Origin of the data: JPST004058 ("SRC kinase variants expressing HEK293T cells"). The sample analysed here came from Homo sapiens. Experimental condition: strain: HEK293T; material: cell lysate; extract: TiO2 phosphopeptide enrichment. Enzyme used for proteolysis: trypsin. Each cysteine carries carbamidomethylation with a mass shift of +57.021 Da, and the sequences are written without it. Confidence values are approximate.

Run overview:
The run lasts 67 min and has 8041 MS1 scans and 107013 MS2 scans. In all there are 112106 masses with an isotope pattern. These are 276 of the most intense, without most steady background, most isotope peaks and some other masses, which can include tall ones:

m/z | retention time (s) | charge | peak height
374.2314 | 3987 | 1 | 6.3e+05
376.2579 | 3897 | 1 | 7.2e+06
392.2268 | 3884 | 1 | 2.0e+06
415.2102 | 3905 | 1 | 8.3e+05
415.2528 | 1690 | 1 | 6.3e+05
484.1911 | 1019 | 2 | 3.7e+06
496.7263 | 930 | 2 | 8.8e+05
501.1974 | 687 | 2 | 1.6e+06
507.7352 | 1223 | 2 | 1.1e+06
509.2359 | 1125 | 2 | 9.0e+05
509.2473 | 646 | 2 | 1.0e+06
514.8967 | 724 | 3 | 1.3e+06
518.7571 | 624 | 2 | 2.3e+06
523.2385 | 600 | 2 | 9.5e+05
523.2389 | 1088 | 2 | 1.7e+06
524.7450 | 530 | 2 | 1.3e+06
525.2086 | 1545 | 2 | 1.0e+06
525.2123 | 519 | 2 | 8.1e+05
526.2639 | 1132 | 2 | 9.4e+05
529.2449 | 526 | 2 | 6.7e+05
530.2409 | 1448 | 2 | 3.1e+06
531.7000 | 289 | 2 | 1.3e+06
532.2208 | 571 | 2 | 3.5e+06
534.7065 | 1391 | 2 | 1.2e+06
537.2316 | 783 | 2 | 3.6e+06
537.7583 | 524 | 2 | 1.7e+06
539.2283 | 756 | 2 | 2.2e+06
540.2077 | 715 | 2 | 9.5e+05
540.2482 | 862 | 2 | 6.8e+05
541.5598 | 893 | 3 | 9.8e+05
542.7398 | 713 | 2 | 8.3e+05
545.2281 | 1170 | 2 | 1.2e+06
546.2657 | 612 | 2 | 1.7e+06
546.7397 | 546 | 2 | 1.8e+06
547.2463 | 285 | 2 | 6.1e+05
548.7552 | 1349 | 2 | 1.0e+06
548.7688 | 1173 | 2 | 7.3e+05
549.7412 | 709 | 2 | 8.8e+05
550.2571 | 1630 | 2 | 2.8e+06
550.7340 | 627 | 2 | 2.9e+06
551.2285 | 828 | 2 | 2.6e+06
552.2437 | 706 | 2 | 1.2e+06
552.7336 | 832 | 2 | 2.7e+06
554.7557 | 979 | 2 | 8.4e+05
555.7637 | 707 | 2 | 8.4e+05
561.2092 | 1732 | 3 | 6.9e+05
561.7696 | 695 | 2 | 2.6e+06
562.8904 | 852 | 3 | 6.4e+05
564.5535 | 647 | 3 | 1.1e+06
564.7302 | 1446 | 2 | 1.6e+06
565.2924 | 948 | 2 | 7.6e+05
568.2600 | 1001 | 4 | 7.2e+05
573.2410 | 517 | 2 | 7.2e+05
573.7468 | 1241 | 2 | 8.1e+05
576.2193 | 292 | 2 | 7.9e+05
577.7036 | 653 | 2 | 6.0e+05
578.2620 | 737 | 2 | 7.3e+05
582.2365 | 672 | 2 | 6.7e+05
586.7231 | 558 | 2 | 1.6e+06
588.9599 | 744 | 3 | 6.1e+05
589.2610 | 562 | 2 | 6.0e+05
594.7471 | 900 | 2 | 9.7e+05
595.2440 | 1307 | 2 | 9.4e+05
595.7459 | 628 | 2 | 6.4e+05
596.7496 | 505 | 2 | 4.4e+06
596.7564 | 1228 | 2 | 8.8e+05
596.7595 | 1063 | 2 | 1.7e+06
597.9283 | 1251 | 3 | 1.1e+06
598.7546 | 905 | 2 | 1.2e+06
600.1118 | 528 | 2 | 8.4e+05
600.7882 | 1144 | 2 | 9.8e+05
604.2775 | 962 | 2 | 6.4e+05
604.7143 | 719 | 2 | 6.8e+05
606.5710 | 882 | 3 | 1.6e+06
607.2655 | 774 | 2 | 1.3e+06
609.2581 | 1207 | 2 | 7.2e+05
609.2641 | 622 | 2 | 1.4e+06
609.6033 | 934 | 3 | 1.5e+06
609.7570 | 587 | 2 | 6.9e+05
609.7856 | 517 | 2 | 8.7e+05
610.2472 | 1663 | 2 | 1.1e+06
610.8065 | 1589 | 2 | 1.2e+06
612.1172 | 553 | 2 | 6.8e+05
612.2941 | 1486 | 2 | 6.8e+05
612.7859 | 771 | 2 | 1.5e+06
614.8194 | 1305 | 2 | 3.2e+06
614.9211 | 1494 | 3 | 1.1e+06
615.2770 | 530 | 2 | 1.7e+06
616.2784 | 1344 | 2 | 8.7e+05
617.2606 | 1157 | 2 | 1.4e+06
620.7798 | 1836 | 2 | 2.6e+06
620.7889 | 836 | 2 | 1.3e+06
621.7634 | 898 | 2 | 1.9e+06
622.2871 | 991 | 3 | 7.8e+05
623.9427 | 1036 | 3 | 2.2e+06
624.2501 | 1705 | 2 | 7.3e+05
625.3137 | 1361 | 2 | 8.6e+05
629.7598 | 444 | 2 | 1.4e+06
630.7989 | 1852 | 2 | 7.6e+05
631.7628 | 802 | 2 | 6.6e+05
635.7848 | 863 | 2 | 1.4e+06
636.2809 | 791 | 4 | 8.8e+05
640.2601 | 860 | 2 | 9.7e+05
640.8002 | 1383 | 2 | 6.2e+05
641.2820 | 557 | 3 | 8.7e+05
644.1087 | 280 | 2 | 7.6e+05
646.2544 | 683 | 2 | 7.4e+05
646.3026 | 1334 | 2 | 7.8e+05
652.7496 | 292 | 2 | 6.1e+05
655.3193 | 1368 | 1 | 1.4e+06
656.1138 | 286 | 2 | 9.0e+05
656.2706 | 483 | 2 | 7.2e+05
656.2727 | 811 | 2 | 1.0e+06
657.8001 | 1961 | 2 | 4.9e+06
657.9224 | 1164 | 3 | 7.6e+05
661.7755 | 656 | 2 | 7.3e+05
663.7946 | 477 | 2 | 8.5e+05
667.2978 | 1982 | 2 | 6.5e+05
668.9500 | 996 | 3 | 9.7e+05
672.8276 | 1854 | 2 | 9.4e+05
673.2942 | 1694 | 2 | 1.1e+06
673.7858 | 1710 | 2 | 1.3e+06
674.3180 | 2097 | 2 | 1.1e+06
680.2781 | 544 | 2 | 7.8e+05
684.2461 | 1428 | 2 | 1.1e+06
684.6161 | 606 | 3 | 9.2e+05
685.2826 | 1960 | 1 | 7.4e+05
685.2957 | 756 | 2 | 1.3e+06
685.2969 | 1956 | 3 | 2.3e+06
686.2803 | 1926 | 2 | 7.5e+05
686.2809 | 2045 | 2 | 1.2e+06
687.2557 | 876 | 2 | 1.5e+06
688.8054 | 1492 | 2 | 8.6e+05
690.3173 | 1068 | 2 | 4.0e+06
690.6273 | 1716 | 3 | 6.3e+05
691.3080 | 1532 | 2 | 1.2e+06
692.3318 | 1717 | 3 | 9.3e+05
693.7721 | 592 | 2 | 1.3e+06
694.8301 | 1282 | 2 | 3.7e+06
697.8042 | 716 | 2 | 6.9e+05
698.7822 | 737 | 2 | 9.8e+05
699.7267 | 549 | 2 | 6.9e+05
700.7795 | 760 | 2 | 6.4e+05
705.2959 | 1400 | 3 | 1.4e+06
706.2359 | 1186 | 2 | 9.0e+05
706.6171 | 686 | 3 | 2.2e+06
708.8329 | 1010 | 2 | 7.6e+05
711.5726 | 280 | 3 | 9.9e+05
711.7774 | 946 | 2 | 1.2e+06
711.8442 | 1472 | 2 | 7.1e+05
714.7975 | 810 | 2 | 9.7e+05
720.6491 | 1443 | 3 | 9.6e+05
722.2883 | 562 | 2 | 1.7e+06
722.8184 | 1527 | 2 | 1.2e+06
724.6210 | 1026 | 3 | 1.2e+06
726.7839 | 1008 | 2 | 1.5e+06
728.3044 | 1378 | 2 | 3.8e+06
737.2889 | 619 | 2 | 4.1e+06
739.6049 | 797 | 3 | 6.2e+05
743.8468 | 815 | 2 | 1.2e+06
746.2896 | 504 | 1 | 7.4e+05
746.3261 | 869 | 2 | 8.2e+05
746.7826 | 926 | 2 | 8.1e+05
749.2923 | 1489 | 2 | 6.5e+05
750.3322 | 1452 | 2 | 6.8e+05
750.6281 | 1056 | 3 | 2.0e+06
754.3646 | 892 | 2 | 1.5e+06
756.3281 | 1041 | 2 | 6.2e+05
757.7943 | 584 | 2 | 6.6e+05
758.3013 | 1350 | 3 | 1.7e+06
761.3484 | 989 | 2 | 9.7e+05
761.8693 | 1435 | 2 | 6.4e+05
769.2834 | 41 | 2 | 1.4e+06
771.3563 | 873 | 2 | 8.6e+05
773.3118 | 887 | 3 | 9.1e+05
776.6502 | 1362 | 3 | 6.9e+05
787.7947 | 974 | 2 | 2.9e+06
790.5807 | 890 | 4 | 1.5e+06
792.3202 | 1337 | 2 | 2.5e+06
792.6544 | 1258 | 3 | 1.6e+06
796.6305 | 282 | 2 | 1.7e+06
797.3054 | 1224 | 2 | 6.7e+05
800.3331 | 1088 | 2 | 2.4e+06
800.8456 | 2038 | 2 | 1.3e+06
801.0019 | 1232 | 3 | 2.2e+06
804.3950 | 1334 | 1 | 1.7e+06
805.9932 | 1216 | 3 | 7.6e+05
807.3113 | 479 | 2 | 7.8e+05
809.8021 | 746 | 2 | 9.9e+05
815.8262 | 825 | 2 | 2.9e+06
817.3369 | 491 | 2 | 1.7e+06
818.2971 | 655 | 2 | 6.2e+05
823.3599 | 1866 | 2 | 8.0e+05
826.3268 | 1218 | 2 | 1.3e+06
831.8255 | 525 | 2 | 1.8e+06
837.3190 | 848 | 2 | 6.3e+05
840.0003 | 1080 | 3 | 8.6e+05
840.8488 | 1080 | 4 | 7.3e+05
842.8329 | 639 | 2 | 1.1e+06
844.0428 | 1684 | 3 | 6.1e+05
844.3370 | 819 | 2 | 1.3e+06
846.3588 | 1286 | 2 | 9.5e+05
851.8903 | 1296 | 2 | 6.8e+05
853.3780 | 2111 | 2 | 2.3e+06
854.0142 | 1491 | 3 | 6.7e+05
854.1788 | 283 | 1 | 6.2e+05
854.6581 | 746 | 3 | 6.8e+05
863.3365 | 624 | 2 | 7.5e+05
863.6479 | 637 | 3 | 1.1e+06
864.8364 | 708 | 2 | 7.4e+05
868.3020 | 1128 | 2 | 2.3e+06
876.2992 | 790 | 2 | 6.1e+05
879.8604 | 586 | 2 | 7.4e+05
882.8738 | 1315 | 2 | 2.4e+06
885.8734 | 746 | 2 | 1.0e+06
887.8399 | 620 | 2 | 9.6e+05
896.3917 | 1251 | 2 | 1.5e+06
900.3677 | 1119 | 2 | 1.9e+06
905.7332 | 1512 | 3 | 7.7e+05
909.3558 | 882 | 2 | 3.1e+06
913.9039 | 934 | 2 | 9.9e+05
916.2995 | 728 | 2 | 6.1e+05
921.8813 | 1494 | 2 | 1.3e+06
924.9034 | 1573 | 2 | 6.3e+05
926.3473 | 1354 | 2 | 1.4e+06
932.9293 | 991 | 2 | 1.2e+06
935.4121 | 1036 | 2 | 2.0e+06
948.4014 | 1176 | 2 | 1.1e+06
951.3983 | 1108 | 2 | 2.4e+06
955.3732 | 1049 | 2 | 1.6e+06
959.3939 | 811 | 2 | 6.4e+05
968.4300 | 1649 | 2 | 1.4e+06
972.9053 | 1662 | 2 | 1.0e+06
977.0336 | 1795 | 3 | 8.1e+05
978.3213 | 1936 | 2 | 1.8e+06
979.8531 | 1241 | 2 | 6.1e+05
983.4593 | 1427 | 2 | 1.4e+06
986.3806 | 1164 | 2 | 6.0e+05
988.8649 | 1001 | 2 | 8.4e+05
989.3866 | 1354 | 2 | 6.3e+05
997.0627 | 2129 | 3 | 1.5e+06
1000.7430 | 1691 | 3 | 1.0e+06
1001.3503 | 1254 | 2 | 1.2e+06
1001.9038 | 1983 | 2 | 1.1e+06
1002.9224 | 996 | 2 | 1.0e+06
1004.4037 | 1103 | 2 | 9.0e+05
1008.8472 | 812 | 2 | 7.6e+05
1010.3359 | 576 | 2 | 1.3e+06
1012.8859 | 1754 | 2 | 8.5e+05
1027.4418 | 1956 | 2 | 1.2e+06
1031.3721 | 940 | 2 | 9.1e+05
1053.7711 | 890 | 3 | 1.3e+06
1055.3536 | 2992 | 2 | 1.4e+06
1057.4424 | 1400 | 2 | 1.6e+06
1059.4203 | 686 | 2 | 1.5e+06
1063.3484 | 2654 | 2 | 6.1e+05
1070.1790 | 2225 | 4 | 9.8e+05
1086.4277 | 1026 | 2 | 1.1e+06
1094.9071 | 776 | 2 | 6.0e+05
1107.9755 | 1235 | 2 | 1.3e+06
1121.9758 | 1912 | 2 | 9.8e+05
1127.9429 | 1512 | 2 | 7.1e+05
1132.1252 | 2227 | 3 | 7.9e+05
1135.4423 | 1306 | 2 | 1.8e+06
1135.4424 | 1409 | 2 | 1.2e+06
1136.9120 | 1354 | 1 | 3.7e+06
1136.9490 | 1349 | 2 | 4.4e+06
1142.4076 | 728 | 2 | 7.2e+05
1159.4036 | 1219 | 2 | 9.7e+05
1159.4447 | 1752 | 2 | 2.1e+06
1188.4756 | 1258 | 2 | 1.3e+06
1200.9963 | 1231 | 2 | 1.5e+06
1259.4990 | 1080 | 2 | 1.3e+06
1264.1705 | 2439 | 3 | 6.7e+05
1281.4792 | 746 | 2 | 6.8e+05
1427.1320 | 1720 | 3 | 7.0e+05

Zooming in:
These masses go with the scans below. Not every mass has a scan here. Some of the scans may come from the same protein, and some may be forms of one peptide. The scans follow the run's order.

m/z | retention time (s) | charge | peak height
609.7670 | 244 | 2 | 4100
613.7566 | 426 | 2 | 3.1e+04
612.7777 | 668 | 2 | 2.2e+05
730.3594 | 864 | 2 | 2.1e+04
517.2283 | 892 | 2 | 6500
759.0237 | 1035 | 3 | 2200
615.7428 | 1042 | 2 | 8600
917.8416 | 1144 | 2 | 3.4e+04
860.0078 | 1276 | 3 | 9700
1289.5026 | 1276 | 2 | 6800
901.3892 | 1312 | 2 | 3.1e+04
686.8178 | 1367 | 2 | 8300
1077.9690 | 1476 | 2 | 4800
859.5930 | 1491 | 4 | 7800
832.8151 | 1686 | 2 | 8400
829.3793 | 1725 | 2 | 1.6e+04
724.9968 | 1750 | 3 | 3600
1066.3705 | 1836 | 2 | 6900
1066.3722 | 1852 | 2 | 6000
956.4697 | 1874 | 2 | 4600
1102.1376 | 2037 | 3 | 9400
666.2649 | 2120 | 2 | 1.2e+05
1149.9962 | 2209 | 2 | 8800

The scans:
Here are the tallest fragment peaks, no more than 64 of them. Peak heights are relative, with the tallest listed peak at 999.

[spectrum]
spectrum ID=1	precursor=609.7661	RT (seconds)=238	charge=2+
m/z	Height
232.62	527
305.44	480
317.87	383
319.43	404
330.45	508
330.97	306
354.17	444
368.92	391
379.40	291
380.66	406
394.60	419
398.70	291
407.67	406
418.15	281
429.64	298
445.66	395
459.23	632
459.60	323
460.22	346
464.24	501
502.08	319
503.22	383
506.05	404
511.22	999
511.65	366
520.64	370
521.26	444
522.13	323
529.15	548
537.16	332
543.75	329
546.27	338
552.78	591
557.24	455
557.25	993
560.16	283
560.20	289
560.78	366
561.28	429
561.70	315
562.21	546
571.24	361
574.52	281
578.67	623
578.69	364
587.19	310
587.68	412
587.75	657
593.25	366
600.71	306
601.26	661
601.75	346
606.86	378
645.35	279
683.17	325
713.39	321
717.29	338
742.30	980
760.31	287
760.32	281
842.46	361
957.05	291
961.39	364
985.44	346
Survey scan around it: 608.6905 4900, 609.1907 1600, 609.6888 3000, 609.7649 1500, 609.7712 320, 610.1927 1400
Assigned peaks: {"y4": 459.23, "y8": 961.39, "b4": 562.21, "b6 +PT": 760.32, "b6^2+": 380.66, "b8 +PQ": 985.44, "b9^2+ +Q": 557.25, "b4-H3PO4": 464.24, "b6-H2O": 742.30, "parent-H3PO4^2+": 560.78, "parent-NH3^2+": 601.26, "parent-H3PO4^2+ isotope": 561.28}
Proposed peptides:
1. TRHS[+79.9663]PTPQQS 90%
Source protein: Serine/arginine repetitive matrix protein 1 (SRRM1, Q8IYB3)

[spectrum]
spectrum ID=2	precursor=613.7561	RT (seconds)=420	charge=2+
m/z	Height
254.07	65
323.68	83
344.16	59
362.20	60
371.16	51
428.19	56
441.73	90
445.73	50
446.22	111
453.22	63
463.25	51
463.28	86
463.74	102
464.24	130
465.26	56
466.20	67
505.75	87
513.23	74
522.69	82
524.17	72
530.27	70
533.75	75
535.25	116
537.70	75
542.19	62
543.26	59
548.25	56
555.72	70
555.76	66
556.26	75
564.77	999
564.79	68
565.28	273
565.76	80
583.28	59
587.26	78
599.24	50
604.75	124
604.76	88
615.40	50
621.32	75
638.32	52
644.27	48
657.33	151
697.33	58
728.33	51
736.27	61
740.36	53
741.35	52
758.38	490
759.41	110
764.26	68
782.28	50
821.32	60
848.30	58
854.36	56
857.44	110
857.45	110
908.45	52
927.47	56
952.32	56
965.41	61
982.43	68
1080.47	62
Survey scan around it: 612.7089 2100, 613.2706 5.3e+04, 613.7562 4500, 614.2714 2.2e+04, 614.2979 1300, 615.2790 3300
Assigned peaks: {"y3 +SQK": 362.20, "y4 +T": 463.25, "y6 +GH": 657.33, "y7 +T": 758.38, "y8 +V": 857.45, "y10^2+ +DS": 530.27, "b7": 764.26, "b9 +TS": 952.32, "y4-NH3": 446.22, "y5-NH3": 583.28, "y7-H2O": 740.36, "y7-NH3": 741.35, "y9-NH3": 927.47, "y9-H2O^2+": 463.74, "b4-H3PO4": 371.16, "b9-H3PO4": 854.36, "b10-H3PO4": 982.43, "a7": 736.27, "parent-H3PO4^2+": 564.77, "parent-H2O^2+": 604.75}
Proposed peptides:
1. S[+79.9663]DSVTGHTSQK 80%
2. SDS[+79.9663]VTGHTSQK 20%
Source protein: Dual E2 ubiquitin-conjugating enzyme/E3 ubiquitin-protein ligase BIRC6 (BIRC6, Q9NR09)

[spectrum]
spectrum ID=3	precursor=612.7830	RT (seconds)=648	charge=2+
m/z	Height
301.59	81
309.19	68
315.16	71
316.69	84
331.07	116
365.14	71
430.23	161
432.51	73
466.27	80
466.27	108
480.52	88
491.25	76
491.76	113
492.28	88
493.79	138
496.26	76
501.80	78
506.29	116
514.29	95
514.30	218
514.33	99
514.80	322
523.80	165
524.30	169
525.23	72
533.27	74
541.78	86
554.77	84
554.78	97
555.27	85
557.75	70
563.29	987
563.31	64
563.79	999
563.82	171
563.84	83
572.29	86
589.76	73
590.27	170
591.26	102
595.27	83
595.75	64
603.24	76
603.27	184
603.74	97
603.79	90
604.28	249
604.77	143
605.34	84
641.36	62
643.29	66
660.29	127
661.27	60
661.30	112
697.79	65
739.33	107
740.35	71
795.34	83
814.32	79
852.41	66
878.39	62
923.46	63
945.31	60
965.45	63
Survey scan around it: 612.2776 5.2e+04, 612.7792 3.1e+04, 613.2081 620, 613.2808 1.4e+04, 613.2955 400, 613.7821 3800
Assigned peaks: {"y4": 430.23, "y6 +KT[+79.9663]": 739.33, "y7 +L": 852.41, "b7": 795.34, "y3-H2O": 315.16, "y6-H3PO4": 641.36, "y9-H3PO4^2+": 491.76, "b9-H3PO4": 923.46, "parent-H3PO4^2+": 563.79, "parent-H2O^2+": 603.79, "parent-NH3^2+": 604.28}
Proposed peptides:
1. GSNNLKT[+79.9663]PEGK 99%
Source protein: Elongin-A (ELOA, Q14241)

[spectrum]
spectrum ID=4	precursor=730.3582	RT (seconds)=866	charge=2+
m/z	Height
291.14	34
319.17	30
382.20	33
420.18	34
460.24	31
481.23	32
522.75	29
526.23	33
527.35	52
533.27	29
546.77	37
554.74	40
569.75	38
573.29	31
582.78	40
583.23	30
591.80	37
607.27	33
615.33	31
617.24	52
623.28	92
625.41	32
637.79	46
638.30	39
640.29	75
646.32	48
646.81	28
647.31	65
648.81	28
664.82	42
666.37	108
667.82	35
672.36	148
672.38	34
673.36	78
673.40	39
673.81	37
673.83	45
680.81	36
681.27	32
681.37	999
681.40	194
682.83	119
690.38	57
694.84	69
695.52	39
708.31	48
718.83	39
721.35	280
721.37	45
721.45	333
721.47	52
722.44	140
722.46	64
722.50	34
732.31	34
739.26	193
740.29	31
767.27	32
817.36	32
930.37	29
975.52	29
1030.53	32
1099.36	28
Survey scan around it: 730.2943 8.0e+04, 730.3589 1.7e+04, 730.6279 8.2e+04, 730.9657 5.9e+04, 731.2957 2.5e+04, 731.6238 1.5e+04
Assigned peaks: {"y4": 527.35, "y6 +PP": 721.45, "y11^2+": 646.32, "y12^2+ +P": 694.84, "b7": 739.26, "y9-H2O^2+": 522.75, "y11-NH3^2+": 637.79, "parent-H3PO4^2+": 681.37, "parent-H2O^2+": 721.35}
Proposed peptides:
1. APQTSSS[+79.9663]PPPVRR 70%
2. APQTSS[+79.9663]SPPPVRR 10%
3. APQTS[+79.9663]SSPPPVRR 5%
4. APQT[+79.9663]SSSPPPVRR 5%
Source protein: Serine/arginine repetitive matrix protein 1 (SRRM1, Q8IYB3)

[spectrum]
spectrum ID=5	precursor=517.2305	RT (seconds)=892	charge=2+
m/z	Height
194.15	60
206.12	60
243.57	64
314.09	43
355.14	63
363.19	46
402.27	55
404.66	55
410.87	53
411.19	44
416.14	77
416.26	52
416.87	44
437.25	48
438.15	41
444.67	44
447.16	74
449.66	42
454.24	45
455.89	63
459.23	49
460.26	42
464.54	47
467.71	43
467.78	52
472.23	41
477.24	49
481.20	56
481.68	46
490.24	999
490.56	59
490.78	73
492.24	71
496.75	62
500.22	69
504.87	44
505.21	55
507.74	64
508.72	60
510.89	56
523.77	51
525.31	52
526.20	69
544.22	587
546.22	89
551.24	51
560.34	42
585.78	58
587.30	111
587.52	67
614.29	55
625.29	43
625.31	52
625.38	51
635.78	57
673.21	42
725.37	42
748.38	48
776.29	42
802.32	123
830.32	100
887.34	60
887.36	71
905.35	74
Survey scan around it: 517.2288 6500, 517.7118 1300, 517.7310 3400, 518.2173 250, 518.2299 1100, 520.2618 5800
Assigned peaks: {"y3 +Y[+79.9663]GK": 447.16, "y4 +P": 544.22, "b4": 490.24, "b5 +P": 587.30, "b6 +Y[+79.9663]": 830.32, "b7 +G": 887.34, "y4-H2O": 526.20, "b4-H2O": 472.23, "parent-NH3^2+": 508.72}
Proposed peptides:
1. ARFDPY[+79.9663]GK 90%
Source protein: Cysteine-rich PDZ-binding protein (CRIPT, Q9P021)

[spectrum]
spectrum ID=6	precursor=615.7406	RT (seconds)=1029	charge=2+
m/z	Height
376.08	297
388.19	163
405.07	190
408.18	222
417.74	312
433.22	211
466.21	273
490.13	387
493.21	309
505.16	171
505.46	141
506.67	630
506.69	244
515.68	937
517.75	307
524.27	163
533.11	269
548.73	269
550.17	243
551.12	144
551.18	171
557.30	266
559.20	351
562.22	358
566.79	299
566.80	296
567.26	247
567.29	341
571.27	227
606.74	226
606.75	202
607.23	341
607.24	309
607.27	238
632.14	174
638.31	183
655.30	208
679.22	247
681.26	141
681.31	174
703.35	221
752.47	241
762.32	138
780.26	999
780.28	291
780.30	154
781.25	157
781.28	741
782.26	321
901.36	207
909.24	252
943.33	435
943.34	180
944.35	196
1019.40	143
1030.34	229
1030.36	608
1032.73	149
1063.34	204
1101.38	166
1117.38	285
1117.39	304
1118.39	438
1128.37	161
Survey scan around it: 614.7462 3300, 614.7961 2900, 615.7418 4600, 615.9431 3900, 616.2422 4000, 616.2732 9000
Assigned peaks: {"y3 +CY[+79.9663]K": 550.17, "y4 +E": 679.22, "y5 +T": 780.26, "y6 +Y": 943.33, "y7 +S": 1030.36, "y7^2+": 515.68, "y8 +S": 1117.39, "y8^2+": 559.20, "b6": 681.31, "y7-H2O^2+": 506.67, "parent-H2O^2+": 606.74, "parent-NH3^2+": 607.23, "internal ECY[+79.9663]": 533.11, "parent-H2O^2+ isotope": 607.24}
Proposed peptides:
1. LSSYTECY[+79.9663]K 99%
Source protein: MAP7 domain-containing protein 3 (MAP7D3, Q8IWC1)

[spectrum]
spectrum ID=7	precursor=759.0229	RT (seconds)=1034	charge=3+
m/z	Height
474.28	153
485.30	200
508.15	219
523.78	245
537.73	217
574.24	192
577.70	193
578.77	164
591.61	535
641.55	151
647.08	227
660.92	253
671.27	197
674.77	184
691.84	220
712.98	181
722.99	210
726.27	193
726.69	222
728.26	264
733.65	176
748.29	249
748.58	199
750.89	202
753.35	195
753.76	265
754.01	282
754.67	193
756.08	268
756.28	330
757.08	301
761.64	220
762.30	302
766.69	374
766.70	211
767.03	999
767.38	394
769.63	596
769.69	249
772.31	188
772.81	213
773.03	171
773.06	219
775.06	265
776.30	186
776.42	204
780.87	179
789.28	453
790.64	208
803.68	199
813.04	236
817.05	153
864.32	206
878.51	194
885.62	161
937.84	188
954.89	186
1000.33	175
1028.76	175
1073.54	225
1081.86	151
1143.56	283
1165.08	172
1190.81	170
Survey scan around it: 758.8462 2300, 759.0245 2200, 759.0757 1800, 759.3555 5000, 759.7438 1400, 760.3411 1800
Assigned peaks: {"y4": 485.30, "b6": 776.30, "y9-H3PO4^2+": 474.28, "parent-NH3^3+": 753.35}
Proposed peptides:
1. HHQEEDAGPTQPS[+79.9663]PAKPQLK 55%
2. IS[+79.9663]CAGPQTYREHLGGQKHR 5%
Source protein: INO80 complex subunit B (INO80B, Q9C086), if the peptide is right

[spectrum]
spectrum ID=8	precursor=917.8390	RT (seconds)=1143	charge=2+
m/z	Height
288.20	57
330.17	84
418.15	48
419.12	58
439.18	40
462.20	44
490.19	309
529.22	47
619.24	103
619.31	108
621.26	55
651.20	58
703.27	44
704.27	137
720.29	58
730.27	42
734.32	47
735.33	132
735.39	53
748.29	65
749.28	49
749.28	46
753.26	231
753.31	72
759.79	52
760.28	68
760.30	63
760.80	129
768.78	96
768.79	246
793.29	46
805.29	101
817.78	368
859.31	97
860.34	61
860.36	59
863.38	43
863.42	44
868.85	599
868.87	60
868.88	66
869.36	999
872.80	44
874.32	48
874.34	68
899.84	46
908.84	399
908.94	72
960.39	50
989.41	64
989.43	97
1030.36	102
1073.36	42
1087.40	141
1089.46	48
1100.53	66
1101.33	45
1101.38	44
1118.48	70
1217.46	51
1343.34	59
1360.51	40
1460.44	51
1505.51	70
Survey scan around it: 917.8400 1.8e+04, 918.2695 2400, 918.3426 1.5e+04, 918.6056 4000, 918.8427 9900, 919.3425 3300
Assigned peaks: {"y2 +LR": 288.20, "y5 +DES": 619.31, "y6 +D": 734.32, "y7 +E": 863.38, "y8 +S[+79.9663]": 1030.36, "y9 +G": 1087.40, "y12 +CEE": 1505.51, "y12^2+": 753.26, "y13^2+ +E": 817.78, "b3 +TVE": 330.17, "b4 +C": 490.19, "b5 +E": 619.24, "b6 +E": 748.29, "b7 +G": 805.29, "b9 +S[+79.9663]E": 1101.33, "b12 +DDE": 1460.44, "y9-H3PO4": 989.41, "y10-H3PO4": 1118.48, "y12-H3PO4^2+": 704.27, "y13-H3PO4^2+": 768.79, "b6-H2O": 730.27, "b8-H3PO4": 874.32, "a4": 462.20, "a6": 720.29, "a9": 1073.36, "parent-H3PO4^2+": 868.85, "parent-H2O^2+": 908.84, "internal ECE": 419.12, "parent-H3PO4^2+ isotope": 869.36}
Proposed peptides:
1. TVECEEGS[+79.9663]EDDESLR 99%
Source protein: Cleavage and polyadenylation specificity factor subunit 3 (CPSF3, Q9UKF6)

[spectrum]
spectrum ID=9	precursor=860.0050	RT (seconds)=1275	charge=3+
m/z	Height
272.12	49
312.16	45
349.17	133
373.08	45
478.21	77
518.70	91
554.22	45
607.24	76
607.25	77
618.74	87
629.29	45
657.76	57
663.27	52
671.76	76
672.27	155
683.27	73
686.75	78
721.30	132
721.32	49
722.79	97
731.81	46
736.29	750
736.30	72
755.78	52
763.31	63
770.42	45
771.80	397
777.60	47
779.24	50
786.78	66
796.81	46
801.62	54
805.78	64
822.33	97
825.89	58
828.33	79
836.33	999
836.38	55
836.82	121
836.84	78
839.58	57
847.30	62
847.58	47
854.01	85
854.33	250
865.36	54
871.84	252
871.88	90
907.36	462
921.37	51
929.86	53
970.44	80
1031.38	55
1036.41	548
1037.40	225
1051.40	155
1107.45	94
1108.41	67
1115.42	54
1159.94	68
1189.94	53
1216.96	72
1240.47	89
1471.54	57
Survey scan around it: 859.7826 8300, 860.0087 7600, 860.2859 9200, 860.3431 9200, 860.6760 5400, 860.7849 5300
Assigned peaks: {"y3 +SDK": 349.17, "y4 +E": 478.21, "y5 +E": 607.25, "y6 +N": 721.30, "y7 +D": 836.33, "y8 +A": 907.36, "y9 +E": 1036.41, "y9^2+": 518.70, "y10 +A": 1107.45, "y10^2+": 554.22, "y11^2+ +E": 618.74, "y12^2+ +E": 683.27, "b9": 970.44, "b10^2+ +Y[+79.9663]": 607.24, "b11^2+ +E": 671.76, "b12 +E": 1471.54, "b12^2+": 736.29, "b13^2+ +A": 771.80, "b15^2+ +EA": 871.84, "b19^2+": 1115.42, "b3-H2O": 312.16, "parent-H2O^3+": 854.01, "parent-NH3^3+": 854.33, "internal AEA": 272.12, "internal Y[+79.9663]E": 373.08}
Proposed peptides:
1. VTETSSHDIY[+79.9663]EEAEADNEESDK 98%
Source protein: MAP7 domain-containing protein 3 (MAP7D3, Q8IWC1)

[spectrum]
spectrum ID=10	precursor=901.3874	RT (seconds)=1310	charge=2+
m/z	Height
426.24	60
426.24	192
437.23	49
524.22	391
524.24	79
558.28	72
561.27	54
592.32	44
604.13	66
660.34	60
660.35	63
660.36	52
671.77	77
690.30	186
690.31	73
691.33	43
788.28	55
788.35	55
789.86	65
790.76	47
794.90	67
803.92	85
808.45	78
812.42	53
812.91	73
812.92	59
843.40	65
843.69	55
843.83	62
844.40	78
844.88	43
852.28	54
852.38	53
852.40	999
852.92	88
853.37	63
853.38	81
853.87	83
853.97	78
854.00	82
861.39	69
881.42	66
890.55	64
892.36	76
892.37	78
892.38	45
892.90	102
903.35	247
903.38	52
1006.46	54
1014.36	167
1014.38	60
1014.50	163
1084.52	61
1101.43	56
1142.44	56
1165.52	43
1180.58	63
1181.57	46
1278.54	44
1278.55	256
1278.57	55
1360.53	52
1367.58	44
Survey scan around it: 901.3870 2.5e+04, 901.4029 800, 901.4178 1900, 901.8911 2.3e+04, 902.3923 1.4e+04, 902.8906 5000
Assigned peaks: {"y5": 660.35, "y8 +PEQ": 1014.50, "y10 +PS[+79.9663]": 1278.55, "b4": 524.22, "b6 +PS[+79.9663]": 788.28, "b8 +PE": 1014.38, "b9 +Q": 1142.44, "y10-H3PO4": 1180.58, "b4-H3PO4": 426.24, "b6-H3PO4": 690.30, "parent-H3PO4^2+": 852.40, "parent-H2O^2+": 892.38}
Proposed peptides:
1. RTS[+79.9663]VPS[+79.9663]PEQPQPYR 50%
2. RT[+79.9663]SVPS[+79.9663]PEQPQPYR 40%
Source protein: DENN domain-containing protein 1A (DENND1A, Q8TEH3)

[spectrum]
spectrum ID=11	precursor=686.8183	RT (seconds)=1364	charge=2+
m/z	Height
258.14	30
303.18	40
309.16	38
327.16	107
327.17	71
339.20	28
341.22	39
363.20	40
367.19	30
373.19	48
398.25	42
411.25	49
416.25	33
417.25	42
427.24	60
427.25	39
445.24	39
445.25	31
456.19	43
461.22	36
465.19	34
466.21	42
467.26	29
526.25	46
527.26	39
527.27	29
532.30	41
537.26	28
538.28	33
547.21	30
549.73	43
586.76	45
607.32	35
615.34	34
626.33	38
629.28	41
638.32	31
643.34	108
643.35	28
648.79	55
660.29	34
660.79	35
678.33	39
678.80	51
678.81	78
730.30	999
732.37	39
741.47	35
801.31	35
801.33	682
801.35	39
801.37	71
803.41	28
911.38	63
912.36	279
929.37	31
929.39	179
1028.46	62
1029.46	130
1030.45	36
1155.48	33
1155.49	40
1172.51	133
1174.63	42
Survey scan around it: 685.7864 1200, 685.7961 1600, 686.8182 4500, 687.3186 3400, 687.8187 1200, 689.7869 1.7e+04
Assigned peaks: {"y3 +GAR": 303.18, "y6 +PSY[+79.9663]": 730.30, "y7 +A": 801.33, "y8 +Q": 929.39, "y8^2+": 465.19, "y9 +V": 1028.46, "y11 +GS": 1172.51, "y11^2+": 586.76, "b3 +SLG": 258.14, "b7": 643.34, "y8-H2O": 911.38, "y8-NH3": 912.36, "y8-H2O^2+": 456.19, "y10-NH3^2+": 549.73, "y11-NH3": 1155.48, "b4-H2O": 327.16, "a7": 615.34}
Proposed peptides:
1. SLGSVQAPSY[+79.9663]GAR 99%
Source protein: Keratin, type I cytoskeletal 18 (KRT18, P05783) (or a close relative)

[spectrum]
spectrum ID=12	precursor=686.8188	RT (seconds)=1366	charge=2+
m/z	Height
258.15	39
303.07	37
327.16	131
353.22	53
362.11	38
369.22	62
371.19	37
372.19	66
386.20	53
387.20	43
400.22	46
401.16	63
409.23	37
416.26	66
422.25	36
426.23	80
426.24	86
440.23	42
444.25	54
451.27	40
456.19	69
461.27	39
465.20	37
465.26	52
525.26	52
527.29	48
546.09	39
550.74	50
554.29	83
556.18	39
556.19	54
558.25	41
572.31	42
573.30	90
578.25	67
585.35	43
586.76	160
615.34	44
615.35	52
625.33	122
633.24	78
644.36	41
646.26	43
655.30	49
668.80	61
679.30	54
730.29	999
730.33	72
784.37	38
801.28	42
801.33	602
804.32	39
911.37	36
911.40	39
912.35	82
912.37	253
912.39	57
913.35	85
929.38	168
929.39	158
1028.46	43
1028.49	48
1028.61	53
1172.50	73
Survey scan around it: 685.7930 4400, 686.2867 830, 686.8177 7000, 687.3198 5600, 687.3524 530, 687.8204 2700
The same precursor as scan 11 and at about the same time. Recurring here: scan 11's b3, y6, y7, y8, y8^2+, y9, y11 and y11^2+.
Assigned peaks: {"y5": 633.24, "y6 +P": 730.29, "y7 +A": 801.33, "y8 +Q": 929.39, "y8^2+": 465.20, "y9 +V": 1028.46, "y10^2+ +S": 558.25, "y11 +G": 1172.50, "y11^2+": 586.76, "b3 +SLG": 258.15, "b5 +SV": 444.25, "b6 +Q": 572.31, "y8-H2O": 911.37, "y8-NH3": 912.37, "y8-H2O^2+": 456.19, "y11-NH3^2+": 578.25, "b4-H2O": 327.16, "b5-H2O": 426.23, "b6-H2O": 554.29, "b7-H2O": 625.33, "internal SVQA": 386.20, "internal PSY[+79.9663]GA": 556.18}
Proposed peptides:
1. SLGSVQAPSY[+79.9663]GAR 99%
Source protein: Keratin, type I cytoskeletal 18 (KRT18, P05783) (or a close relative)

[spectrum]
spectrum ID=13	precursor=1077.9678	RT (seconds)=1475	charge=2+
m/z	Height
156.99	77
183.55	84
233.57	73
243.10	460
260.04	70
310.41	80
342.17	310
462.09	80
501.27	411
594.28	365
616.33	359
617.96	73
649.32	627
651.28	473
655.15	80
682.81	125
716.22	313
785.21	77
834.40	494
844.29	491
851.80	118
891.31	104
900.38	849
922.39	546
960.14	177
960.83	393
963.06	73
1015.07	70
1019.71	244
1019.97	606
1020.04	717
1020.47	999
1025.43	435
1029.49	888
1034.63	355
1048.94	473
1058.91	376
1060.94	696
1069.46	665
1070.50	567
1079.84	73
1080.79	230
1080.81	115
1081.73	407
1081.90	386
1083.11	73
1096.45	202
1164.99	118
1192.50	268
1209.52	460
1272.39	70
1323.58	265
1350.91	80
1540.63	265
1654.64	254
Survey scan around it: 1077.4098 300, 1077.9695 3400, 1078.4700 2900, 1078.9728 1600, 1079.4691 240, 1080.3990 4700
Assigned peaks: {"y5": 501.27, "y14": 1540.63, "b2 +NQ": 243.10, "b3 +V": 342.17, "b15": 1654.64, "parent-NH3^2+": 1069.46}
Proposed peptides:
1. NQVVSSTNGELNT[+79.9663]DDPTAGR 55%
Source protein: Isoform 3 of Casein kinase I isoform gamma-3 (CSNK1G3, Q9Y6M4-3) (or a close relative), if the peptide is right

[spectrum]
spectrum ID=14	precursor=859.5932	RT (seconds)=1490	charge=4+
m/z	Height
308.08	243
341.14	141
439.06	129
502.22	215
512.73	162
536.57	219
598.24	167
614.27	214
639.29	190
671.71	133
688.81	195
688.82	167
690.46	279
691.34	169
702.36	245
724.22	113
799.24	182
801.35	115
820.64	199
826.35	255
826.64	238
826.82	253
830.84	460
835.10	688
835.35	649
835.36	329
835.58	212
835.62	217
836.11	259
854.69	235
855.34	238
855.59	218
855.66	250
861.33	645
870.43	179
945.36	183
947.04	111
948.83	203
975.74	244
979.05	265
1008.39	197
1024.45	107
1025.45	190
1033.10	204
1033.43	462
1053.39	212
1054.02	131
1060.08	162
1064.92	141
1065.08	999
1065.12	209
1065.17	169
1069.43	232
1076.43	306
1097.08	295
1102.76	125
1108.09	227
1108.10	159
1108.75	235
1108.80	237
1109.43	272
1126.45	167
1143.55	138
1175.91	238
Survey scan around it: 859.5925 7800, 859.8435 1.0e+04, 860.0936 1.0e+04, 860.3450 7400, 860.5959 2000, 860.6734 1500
Assigned peaks: no assignments
Proposed peptides: no confident match

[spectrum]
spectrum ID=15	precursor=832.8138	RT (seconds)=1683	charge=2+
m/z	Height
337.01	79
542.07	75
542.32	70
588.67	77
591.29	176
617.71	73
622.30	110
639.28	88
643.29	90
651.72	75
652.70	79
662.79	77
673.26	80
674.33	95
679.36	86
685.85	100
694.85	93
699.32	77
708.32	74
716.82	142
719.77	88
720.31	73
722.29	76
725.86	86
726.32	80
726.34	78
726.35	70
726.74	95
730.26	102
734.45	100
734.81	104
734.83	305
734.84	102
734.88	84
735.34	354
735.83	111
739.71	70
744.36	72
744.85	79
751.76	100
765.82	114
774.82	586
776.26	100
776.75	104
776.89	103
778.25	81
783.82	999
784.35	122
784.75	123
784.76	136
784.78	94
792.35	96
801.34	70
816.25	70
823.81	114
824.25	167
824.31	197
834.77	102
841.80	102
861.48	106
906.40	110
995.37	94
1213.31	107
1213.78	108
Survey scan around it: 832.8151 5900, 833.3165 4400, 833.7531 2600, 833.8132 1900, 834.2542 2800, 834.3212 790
Assigned peaks: {"y5": 591.29, "b5": 639.28, "b6 +S": 726.32, "y6-H3PO4": 674.33, "y12-H3PO4^2+": 719.77, "b6-H2O": 708.32, "parent-H3PO4^2+": 783.82, "parent-H2O^2+": 823.81, "parent-NH3^2+": 824.31}
Proposed peptides:
1. KPFS[+79.9663]VSS[+79.9663]T[+79.9663]PTMSR 40%
2. KPFSVS[+79.9663]S[+79.9663]T[+79.9663]PTMSR 15%
3. KPFS[+79.9663]VS[+79.9663]ST[+79.9663]PTMSR 10%
Source protein: TATA element modulatory factor (TMF1, P82094), if the peptide is right

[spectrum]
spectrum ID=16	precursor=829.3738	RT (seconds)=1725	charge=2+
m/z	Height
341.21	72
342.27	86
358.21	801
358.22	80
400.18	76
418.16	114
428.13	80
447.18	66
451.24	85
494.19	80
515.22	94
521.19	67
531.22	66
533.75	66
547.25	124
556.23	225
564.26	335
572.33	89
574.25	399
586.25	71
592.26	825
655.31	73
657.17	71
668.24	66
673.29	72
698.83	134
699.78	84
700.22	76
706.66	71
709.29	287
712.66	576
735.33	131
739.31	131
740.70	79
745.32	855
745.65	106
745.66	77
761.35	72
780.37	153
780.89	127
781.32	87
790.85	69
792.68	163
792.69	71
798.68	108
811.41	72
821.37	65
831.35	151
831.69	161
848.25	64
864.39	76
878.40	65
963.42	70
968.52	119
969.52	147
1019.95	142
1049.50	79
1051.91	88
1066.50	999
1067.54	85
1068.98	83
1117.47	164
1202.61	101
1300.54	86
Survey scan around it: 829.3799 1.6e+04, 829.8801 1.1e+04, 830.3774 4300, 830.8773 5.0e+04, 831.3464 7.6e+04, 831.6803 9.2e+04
Assigned peaks: {"y3 +PNK": 358.21, "y9": 1066.50, "y9^2+": 533.75, "y12^2+ +SGV": 655.31, "y13^2+ +S": 698.83, "b7": 592.26, "b13": 1300.54, "y9-H3PO4": 968.52, "b5-H2O": 418.16, "b7-H2O": 574.25, "a7": 564.26, "parent-H3PO4^2+": 780.37, "internal PYS[+79.9663]PAI": 709.29}
Proposed peptides:
1. SSSSSGVPYS[+79.9663]PAIPNK 80%
2. SSSSSGVPY[+79.9663]SPAIPNK 10%
Source protein: Exocyst complex component 7 (EXOC7, Q9UPT5)

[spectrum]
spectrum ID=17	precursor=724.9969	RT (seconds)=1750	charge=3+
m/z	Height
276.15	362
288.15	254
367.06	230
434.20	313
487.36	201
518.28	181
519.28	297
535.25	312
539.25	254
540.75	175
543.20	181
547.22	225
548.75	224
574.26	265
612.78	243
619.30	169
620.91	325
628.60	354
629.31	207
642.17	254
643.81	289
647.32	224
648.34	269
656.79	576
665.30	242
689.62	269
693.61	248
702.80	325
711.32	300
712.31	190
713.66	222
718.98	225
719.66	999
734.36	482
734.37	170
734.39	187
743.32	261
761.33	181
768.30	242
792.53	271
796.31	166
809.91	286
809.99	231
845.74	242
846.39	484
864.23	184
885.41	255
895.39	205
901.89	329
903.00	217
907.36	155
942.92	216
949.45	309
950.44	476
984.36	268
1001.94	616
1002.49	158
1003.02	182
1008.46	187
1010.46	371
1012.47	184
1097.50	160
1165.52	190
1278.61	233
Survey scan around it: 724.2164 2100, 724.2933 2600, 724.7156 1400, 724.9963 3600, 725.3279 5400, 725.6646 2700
Assigned peaks: {"y2 +EK": 276.15, "y4 +LE": 518.28, "y5 +E": 647.32, "y6 +S": 734.36, "y8 +SQ": 949.45, "y10 +SE": 1165.52, "y11 +L": 1278.61, "y17^2+": 1001.94, "b7": 796.31, "b9 +VL": 1008.46, "b11^2+ +SE": 612.78, "y5-H2O": 629.31, "y10-H2O^2+": 574.26, "b13-H2O^2+": 711.32, "parent-H2O^3+": 718.98}
Proposed peptides:
1. AVTSGHY[+79.9663]VLSESQSELEEK 95%
Source protein: PR domain zinc finger protein 10 (PRDM10, Q9NQV6)

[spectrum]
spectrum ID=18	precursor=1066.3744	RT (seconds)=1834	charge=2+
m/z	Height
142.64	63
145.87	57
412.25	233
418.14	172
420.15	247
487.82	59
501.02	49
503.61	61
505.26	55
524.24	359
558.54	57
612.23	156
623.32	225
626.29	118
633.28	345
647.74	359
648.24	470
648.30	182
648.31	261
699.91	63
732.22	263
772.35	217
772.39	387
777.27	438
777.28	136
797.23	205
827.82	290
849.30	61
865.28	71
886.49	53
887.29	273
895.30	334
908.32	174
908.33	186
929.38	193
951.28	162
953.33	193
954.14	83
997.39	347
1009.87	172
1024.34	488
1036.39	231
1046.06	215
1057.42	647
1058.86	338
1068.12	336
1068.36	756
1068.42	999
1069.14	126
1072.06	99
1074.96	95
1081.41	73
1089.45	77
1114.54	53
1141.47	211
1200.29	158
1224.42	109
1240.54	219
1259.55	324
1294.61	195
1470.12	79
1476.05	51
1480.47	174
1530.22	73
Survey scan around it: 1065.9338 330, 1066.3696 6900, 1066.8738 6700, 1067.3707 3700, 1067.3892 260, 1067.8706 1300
Assigned peaks: {"y2 +Y[+79.9663]R": 418.14, "y4 +ET": 648.24, "y5 +E": 777.28, "y6 +M": 908.32, "y10": 1480.47, "b6": 895.30, "b7 +E": 1024.34, "b9 +AE": 1224.42, "y10-NH3^2+": 732.22}
Proposed peptides:
1. VMEYEY[+79.9663]EAEMEETY[+79.9663]R 95%
Source protein: YLP motif-containing protein 1 (YLPM1, P49750)

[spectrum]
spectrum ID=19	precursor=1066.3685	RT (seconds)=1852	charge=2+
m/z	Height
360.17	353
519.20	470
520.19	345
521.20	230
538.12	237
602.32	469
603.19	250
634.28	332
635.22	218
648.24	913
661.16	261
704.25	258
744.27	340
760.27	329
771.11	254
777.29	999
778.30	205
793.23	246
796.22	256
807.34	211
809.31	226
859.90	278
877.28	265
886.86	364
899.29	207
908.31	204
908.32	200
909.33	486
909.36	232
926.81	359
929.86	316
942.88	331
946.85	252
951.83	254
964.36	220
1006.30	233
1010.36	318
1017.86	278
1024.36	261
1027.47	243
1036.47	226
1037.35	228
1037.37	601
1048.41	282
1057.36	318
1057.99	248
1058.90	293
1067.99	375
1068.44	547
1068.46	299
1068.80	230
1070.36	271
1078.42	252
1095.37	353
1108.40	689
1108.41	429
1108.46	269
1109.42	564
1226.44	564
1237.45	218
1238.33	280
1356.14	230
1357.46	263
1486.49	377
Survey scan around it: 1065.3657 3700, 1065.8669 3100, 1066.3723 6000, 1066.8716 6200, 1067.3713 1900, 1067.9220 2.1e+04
Same precursor as scan 18 and at about the same time. A modification may sit on another residue here, which would move the fragments between the two sites. Shared peaks include scan 18's y4, y5 and y6.
Assigned peaks: {"y3 +TY[+79.9663]R": 519.20, "y4 +E": 648.24, "y5 +E": 777.29, "y6 +M": 908.32, "y7 +E": 1037.37, "y8 +A": 1108.40, "y9 +E": 1237.45, "b4": 603.19, "b8": 1095.37, "b6-H2O": 877.28, "parent-H2O^2+": 1057.36}
Proposed peptides:
1. VMEY[+79.9663]EYEAEMEETY[+79.9663]R 90%
2. VMEYEY[+79.9663]EAEMEETY[+79.9663]R 5%
Source protein: YLP motif-containing protein 1 (YLPM1, P49750)

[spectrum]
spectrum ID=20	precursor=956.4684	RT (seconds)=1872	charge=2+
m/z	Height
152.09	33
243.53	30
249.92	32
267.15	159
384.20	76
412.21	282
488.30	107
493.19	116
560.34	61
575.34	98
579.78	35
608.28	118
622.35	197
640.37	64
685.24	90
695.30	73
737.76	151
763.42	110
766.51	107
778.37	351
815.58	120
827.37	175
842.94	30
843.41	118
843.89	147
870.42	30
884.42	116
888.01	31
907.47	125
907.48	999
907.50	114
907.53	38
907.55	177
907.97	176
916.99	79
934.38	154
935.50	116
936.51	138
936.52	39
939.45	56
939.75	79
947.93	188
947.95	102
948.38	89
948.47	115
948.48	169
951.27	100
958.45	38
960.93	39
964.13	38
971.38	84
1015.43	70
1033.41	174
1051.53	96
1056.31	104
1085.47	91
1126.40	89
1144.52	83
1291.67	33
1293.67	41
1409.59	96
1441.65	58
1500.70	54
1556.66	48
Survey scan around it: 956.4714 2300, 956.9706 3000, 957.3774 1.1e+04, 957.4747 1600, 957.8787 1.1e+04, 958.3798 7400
Assigned peaks: {"y4": 488.30, "y5 +S": 575.34, "y7 +ST": 763.42, "y10 +EAT[+79.9663]": 1144.52, "y14^2+": 778.37, "b6": 640.37, "y13-NH3": 1441.65, "b6-H2O": 622.35, "b10-H3PO4": 1051.53, "parent-H3PO4^2+": 907.48, "parent-NH3^2+": 947.95}
Proposed peptides:
1. VKEPSVQEAT[+79.9663]STSDILK 55%
2. VKEPS[+79.9663]VQEATSTSDILK 30%
Source protein: Serine/arginine repetitive matrix protein 1 (SRRM1, Q8IYB3)

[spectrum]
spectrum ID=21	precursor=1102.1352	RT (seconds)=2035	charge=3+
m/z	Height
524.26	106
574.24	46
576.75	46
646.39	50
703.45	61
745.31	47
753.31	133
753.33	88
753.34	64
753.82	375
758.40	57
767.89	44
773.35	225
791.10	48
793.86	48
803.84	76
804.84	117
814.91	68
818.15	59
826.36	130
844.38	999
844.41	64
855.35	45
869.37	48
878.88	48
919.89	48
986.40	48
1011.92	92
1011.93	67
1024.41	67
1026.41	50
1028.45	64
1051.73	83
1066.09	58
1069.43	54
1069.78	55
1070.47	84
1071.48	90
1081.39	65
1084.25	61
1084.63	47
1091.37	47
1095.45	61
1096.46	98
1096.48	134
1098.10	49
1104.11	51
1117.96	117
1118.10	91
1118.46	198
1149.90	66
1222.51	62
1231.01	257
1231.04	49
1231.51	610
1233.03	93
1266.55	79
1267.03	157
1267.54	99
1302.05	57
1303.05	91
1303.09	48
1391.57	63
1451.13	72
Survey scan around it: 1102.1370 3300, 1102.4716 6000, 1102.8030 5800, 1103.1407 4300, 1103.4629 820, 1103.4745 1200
Assigned peaks: {"y3 +WYR": 524.26, "y10^2+": 753.31, "y11^2+ +T": 803.84, "y12^2+ +M": 869.37, "y13^2+ +T": 919.89, "y15^2+ +PS": 1011.93, "y16^2+ +D": 1069.43, "y17^2+ +P": 1117.96, "y19^2+ +PE": 1231.01, "y20^2+ +A": 1266.55, "y21^2+ +A": 1302.05, "b5": 574.24, "b7 +QA": 773.35, "b8 +A": 844.38, "b10 +PE": 1070.47, "y9-NH3": 1391.57, "y19-NH3^2+": 1222.51, "b8-H2O": 826.36, "parent-NH3^3+": 1096.46, "y17^2+ isotope": 1118.46, "y19^2+ isotope": 1231.51}
Proposed peptides:
1. STEQQQAAPEPDPSTMTPQEQQQY[+79.9663]WYR 75%
2. STEQQQAAPEPDPSTMTPQEQQQYWY[+79.9663]R 10%
3. STEQQQAAPEPDPSTMT[+79.9663]PQEQQQYWYR 5%
Source protein: YLP motif-containing protein 1 (YLPM1, P49750)

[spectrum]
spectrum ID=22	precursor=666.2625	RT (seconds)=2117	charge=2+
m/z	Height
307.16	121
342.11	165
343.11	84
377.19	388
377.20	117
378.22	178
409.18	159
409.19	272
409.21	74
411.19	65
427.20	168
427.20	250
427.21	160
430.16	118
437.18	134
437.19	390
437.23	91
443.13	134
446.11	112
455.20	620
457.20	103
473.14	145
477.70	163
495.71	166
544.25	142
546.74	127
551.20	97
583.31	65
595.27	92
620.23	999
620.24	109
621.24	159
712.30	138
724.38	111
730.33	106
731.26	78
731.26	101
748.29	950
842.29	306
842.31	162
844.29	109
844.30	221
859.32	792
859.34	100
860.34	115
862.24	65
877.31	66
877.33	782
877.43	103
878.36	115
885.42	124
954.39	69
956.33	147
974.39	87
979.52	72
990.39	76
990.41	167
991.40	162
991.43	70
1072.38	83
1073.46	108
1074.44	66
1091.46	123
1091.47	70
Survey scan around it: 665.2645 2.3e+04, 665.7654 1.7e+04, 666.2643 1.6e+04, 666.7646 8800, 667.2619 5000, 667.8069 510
Assigned peaks: no assignments
Proposed peptides: unidentified

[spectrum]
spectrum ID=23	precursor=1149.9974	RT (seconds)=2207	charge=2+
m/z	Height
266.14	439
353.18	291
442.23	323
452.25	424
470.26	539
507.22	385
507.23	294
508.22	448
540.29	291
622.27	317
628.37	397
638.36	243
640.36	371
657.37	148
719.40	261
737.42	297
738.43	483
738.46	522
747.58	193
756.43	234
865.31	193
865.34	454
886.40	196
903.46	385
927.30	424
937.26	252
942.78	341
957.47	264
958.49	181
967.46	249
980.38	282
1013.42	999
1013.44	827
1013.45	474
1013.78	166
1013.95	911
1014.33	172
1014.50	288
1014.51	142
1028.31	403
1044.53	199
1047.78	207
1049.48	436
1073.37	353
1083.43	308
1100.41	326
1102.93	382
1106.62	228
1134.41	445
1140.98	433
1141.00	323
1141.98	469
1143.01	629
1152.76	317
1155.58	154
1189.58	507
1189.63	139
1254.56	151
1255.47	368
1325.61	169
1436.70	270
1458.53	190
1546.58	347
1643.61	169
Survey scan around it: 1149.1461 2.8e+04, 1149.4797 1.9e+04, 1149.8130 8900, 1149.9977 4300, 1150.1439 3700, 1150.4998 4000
Assigned peaks: {"y4": 507.22, "y9": 1255.47, "y13": 1643.61, "y17^2+": 1013.44, "b5": 470.26, "b10": 957.47, "b11 +S": 1044.53, "b4-H2O": 353.18, "b5-H2O": 452.25, "b7-H2O": 638.36, "b8-H2O": 737.42, "parent-H2O^2+": 1140.98}
Proposed peptides:
1. SSVPVSVVSDSY[+79.9663]DIYNACEK 35%
Source protein: Nicotinamide phosphoribosyltransferase (NAMPT, P43490), if the peptide is right

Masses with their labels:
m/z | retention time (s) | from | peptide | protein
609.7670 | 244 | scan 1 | TRHS[+79.9663]PTPQQS | SRRM1
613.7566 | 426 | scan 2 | S[+79.9663]DSVTGHTSQK (site uncertain) | BIRC6
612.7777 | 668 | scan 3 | GSNNLKT[+79.9663]PEGK | ELOA
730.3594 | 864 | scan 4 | APQTSSS[+79.9663]PPPVRR (site uncertain) | SRRM1
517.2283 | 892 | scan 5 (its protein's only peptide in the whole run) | ARFDPY[+79.9663]GK | CRIPT (rests on one peptide)
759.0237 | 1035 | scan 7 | HHQEEDAGPTQPS[+79.9663]PAKPQLK (uncertain) | INO80B, if the peptide is right
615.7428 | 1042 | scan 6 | LSSYTECY[+79.9663]K | MAP7D3
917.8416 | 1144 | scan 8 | TVECEEGS[+79.9663]EDDESLR | CPSF3
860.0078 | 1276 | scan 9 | VTETSSHDIY[+79.9663]EEAEADNEESDK | MAP7D3
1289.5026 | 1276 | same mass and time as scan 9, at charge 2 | VTETSSHDIY[+79.9663]EEAEADNEESDK | MAP7D3
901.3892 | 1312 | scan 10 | RTS[+79.9663]VPS[+79.9663]PEQPQPYR (site uncertain) | DENND1A
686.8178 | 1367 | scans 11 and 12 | SLGSVQAPSY[+79.9663]GAR | KRT18 (or a close relative)
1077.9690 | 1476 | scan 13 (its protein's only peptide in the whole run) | NQVVSSTNGELNT[+79.9663]DDPTAGR (uncertain) | CSNK1G3 (or a close relative), if the peptide is right (rests on one peptide)
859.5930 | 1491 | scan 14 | not assigned | -
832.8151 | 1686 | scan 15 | KPFS[+79.9663]VSS[+79.9663]T[+79.9663]PTMSR (only a guess) | TMF1, if the peptide is right
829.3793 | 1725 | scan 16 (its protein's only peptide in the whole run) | SSSSSGVPYS[+79.9663]PAIPNK (site uncertain) | EXOC7 (rests on one peptide)
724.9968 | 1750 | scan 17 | AVTSGHY[+79.9663]VLSESQSELEEK | PRDM10
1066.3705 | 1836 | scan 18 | VMEYEY[+79.9663]EAEMEETY[+79.9663]R | YLPM1
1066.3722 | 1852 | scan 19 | VMEY[+79.9663]EYEAEMEETY[+79.9663]R (site uncertain) | YLPM1
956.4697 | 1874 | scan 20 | VKEPSVQEAT[+79.9663]STSDILK (site uncertain) | SRRM1
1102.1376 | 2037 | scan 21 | STEQQQAAPEPDPSTMTPQEQQQY[+79.9663]WYR (site uncertain) | YLPM1
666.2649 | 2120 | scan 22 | not assigned | -
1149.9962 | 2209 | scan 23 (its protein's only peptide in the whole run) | SSVPVSVVSDSY[+79.9663]DIYNACEK (only a guess) | NAMPT, if the peptide is right (rests on one peptide)

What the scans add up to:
- Scans 1, 4 and 20: 3 peptides of Serine/arginine repetitive matrix protein 1 (SRRM1, Q8IYB3). These scans cover residues 230-246, 411-420 and 690-702 of its 904 residues.
- Scans 6 and 9: 2 peptides of MAP7 domain-containing protein 3 (MAP7D3, Q8IWC1). These scans cover residues 488-496 and 732-753 of its 876 residues.
- Scans 18, 19 and 21: 2 peptides of YLP motif-containing protein 1 (YLPM1, P49750). These scans cover residues 273-299 and 1896-1910 of its 2146 residues.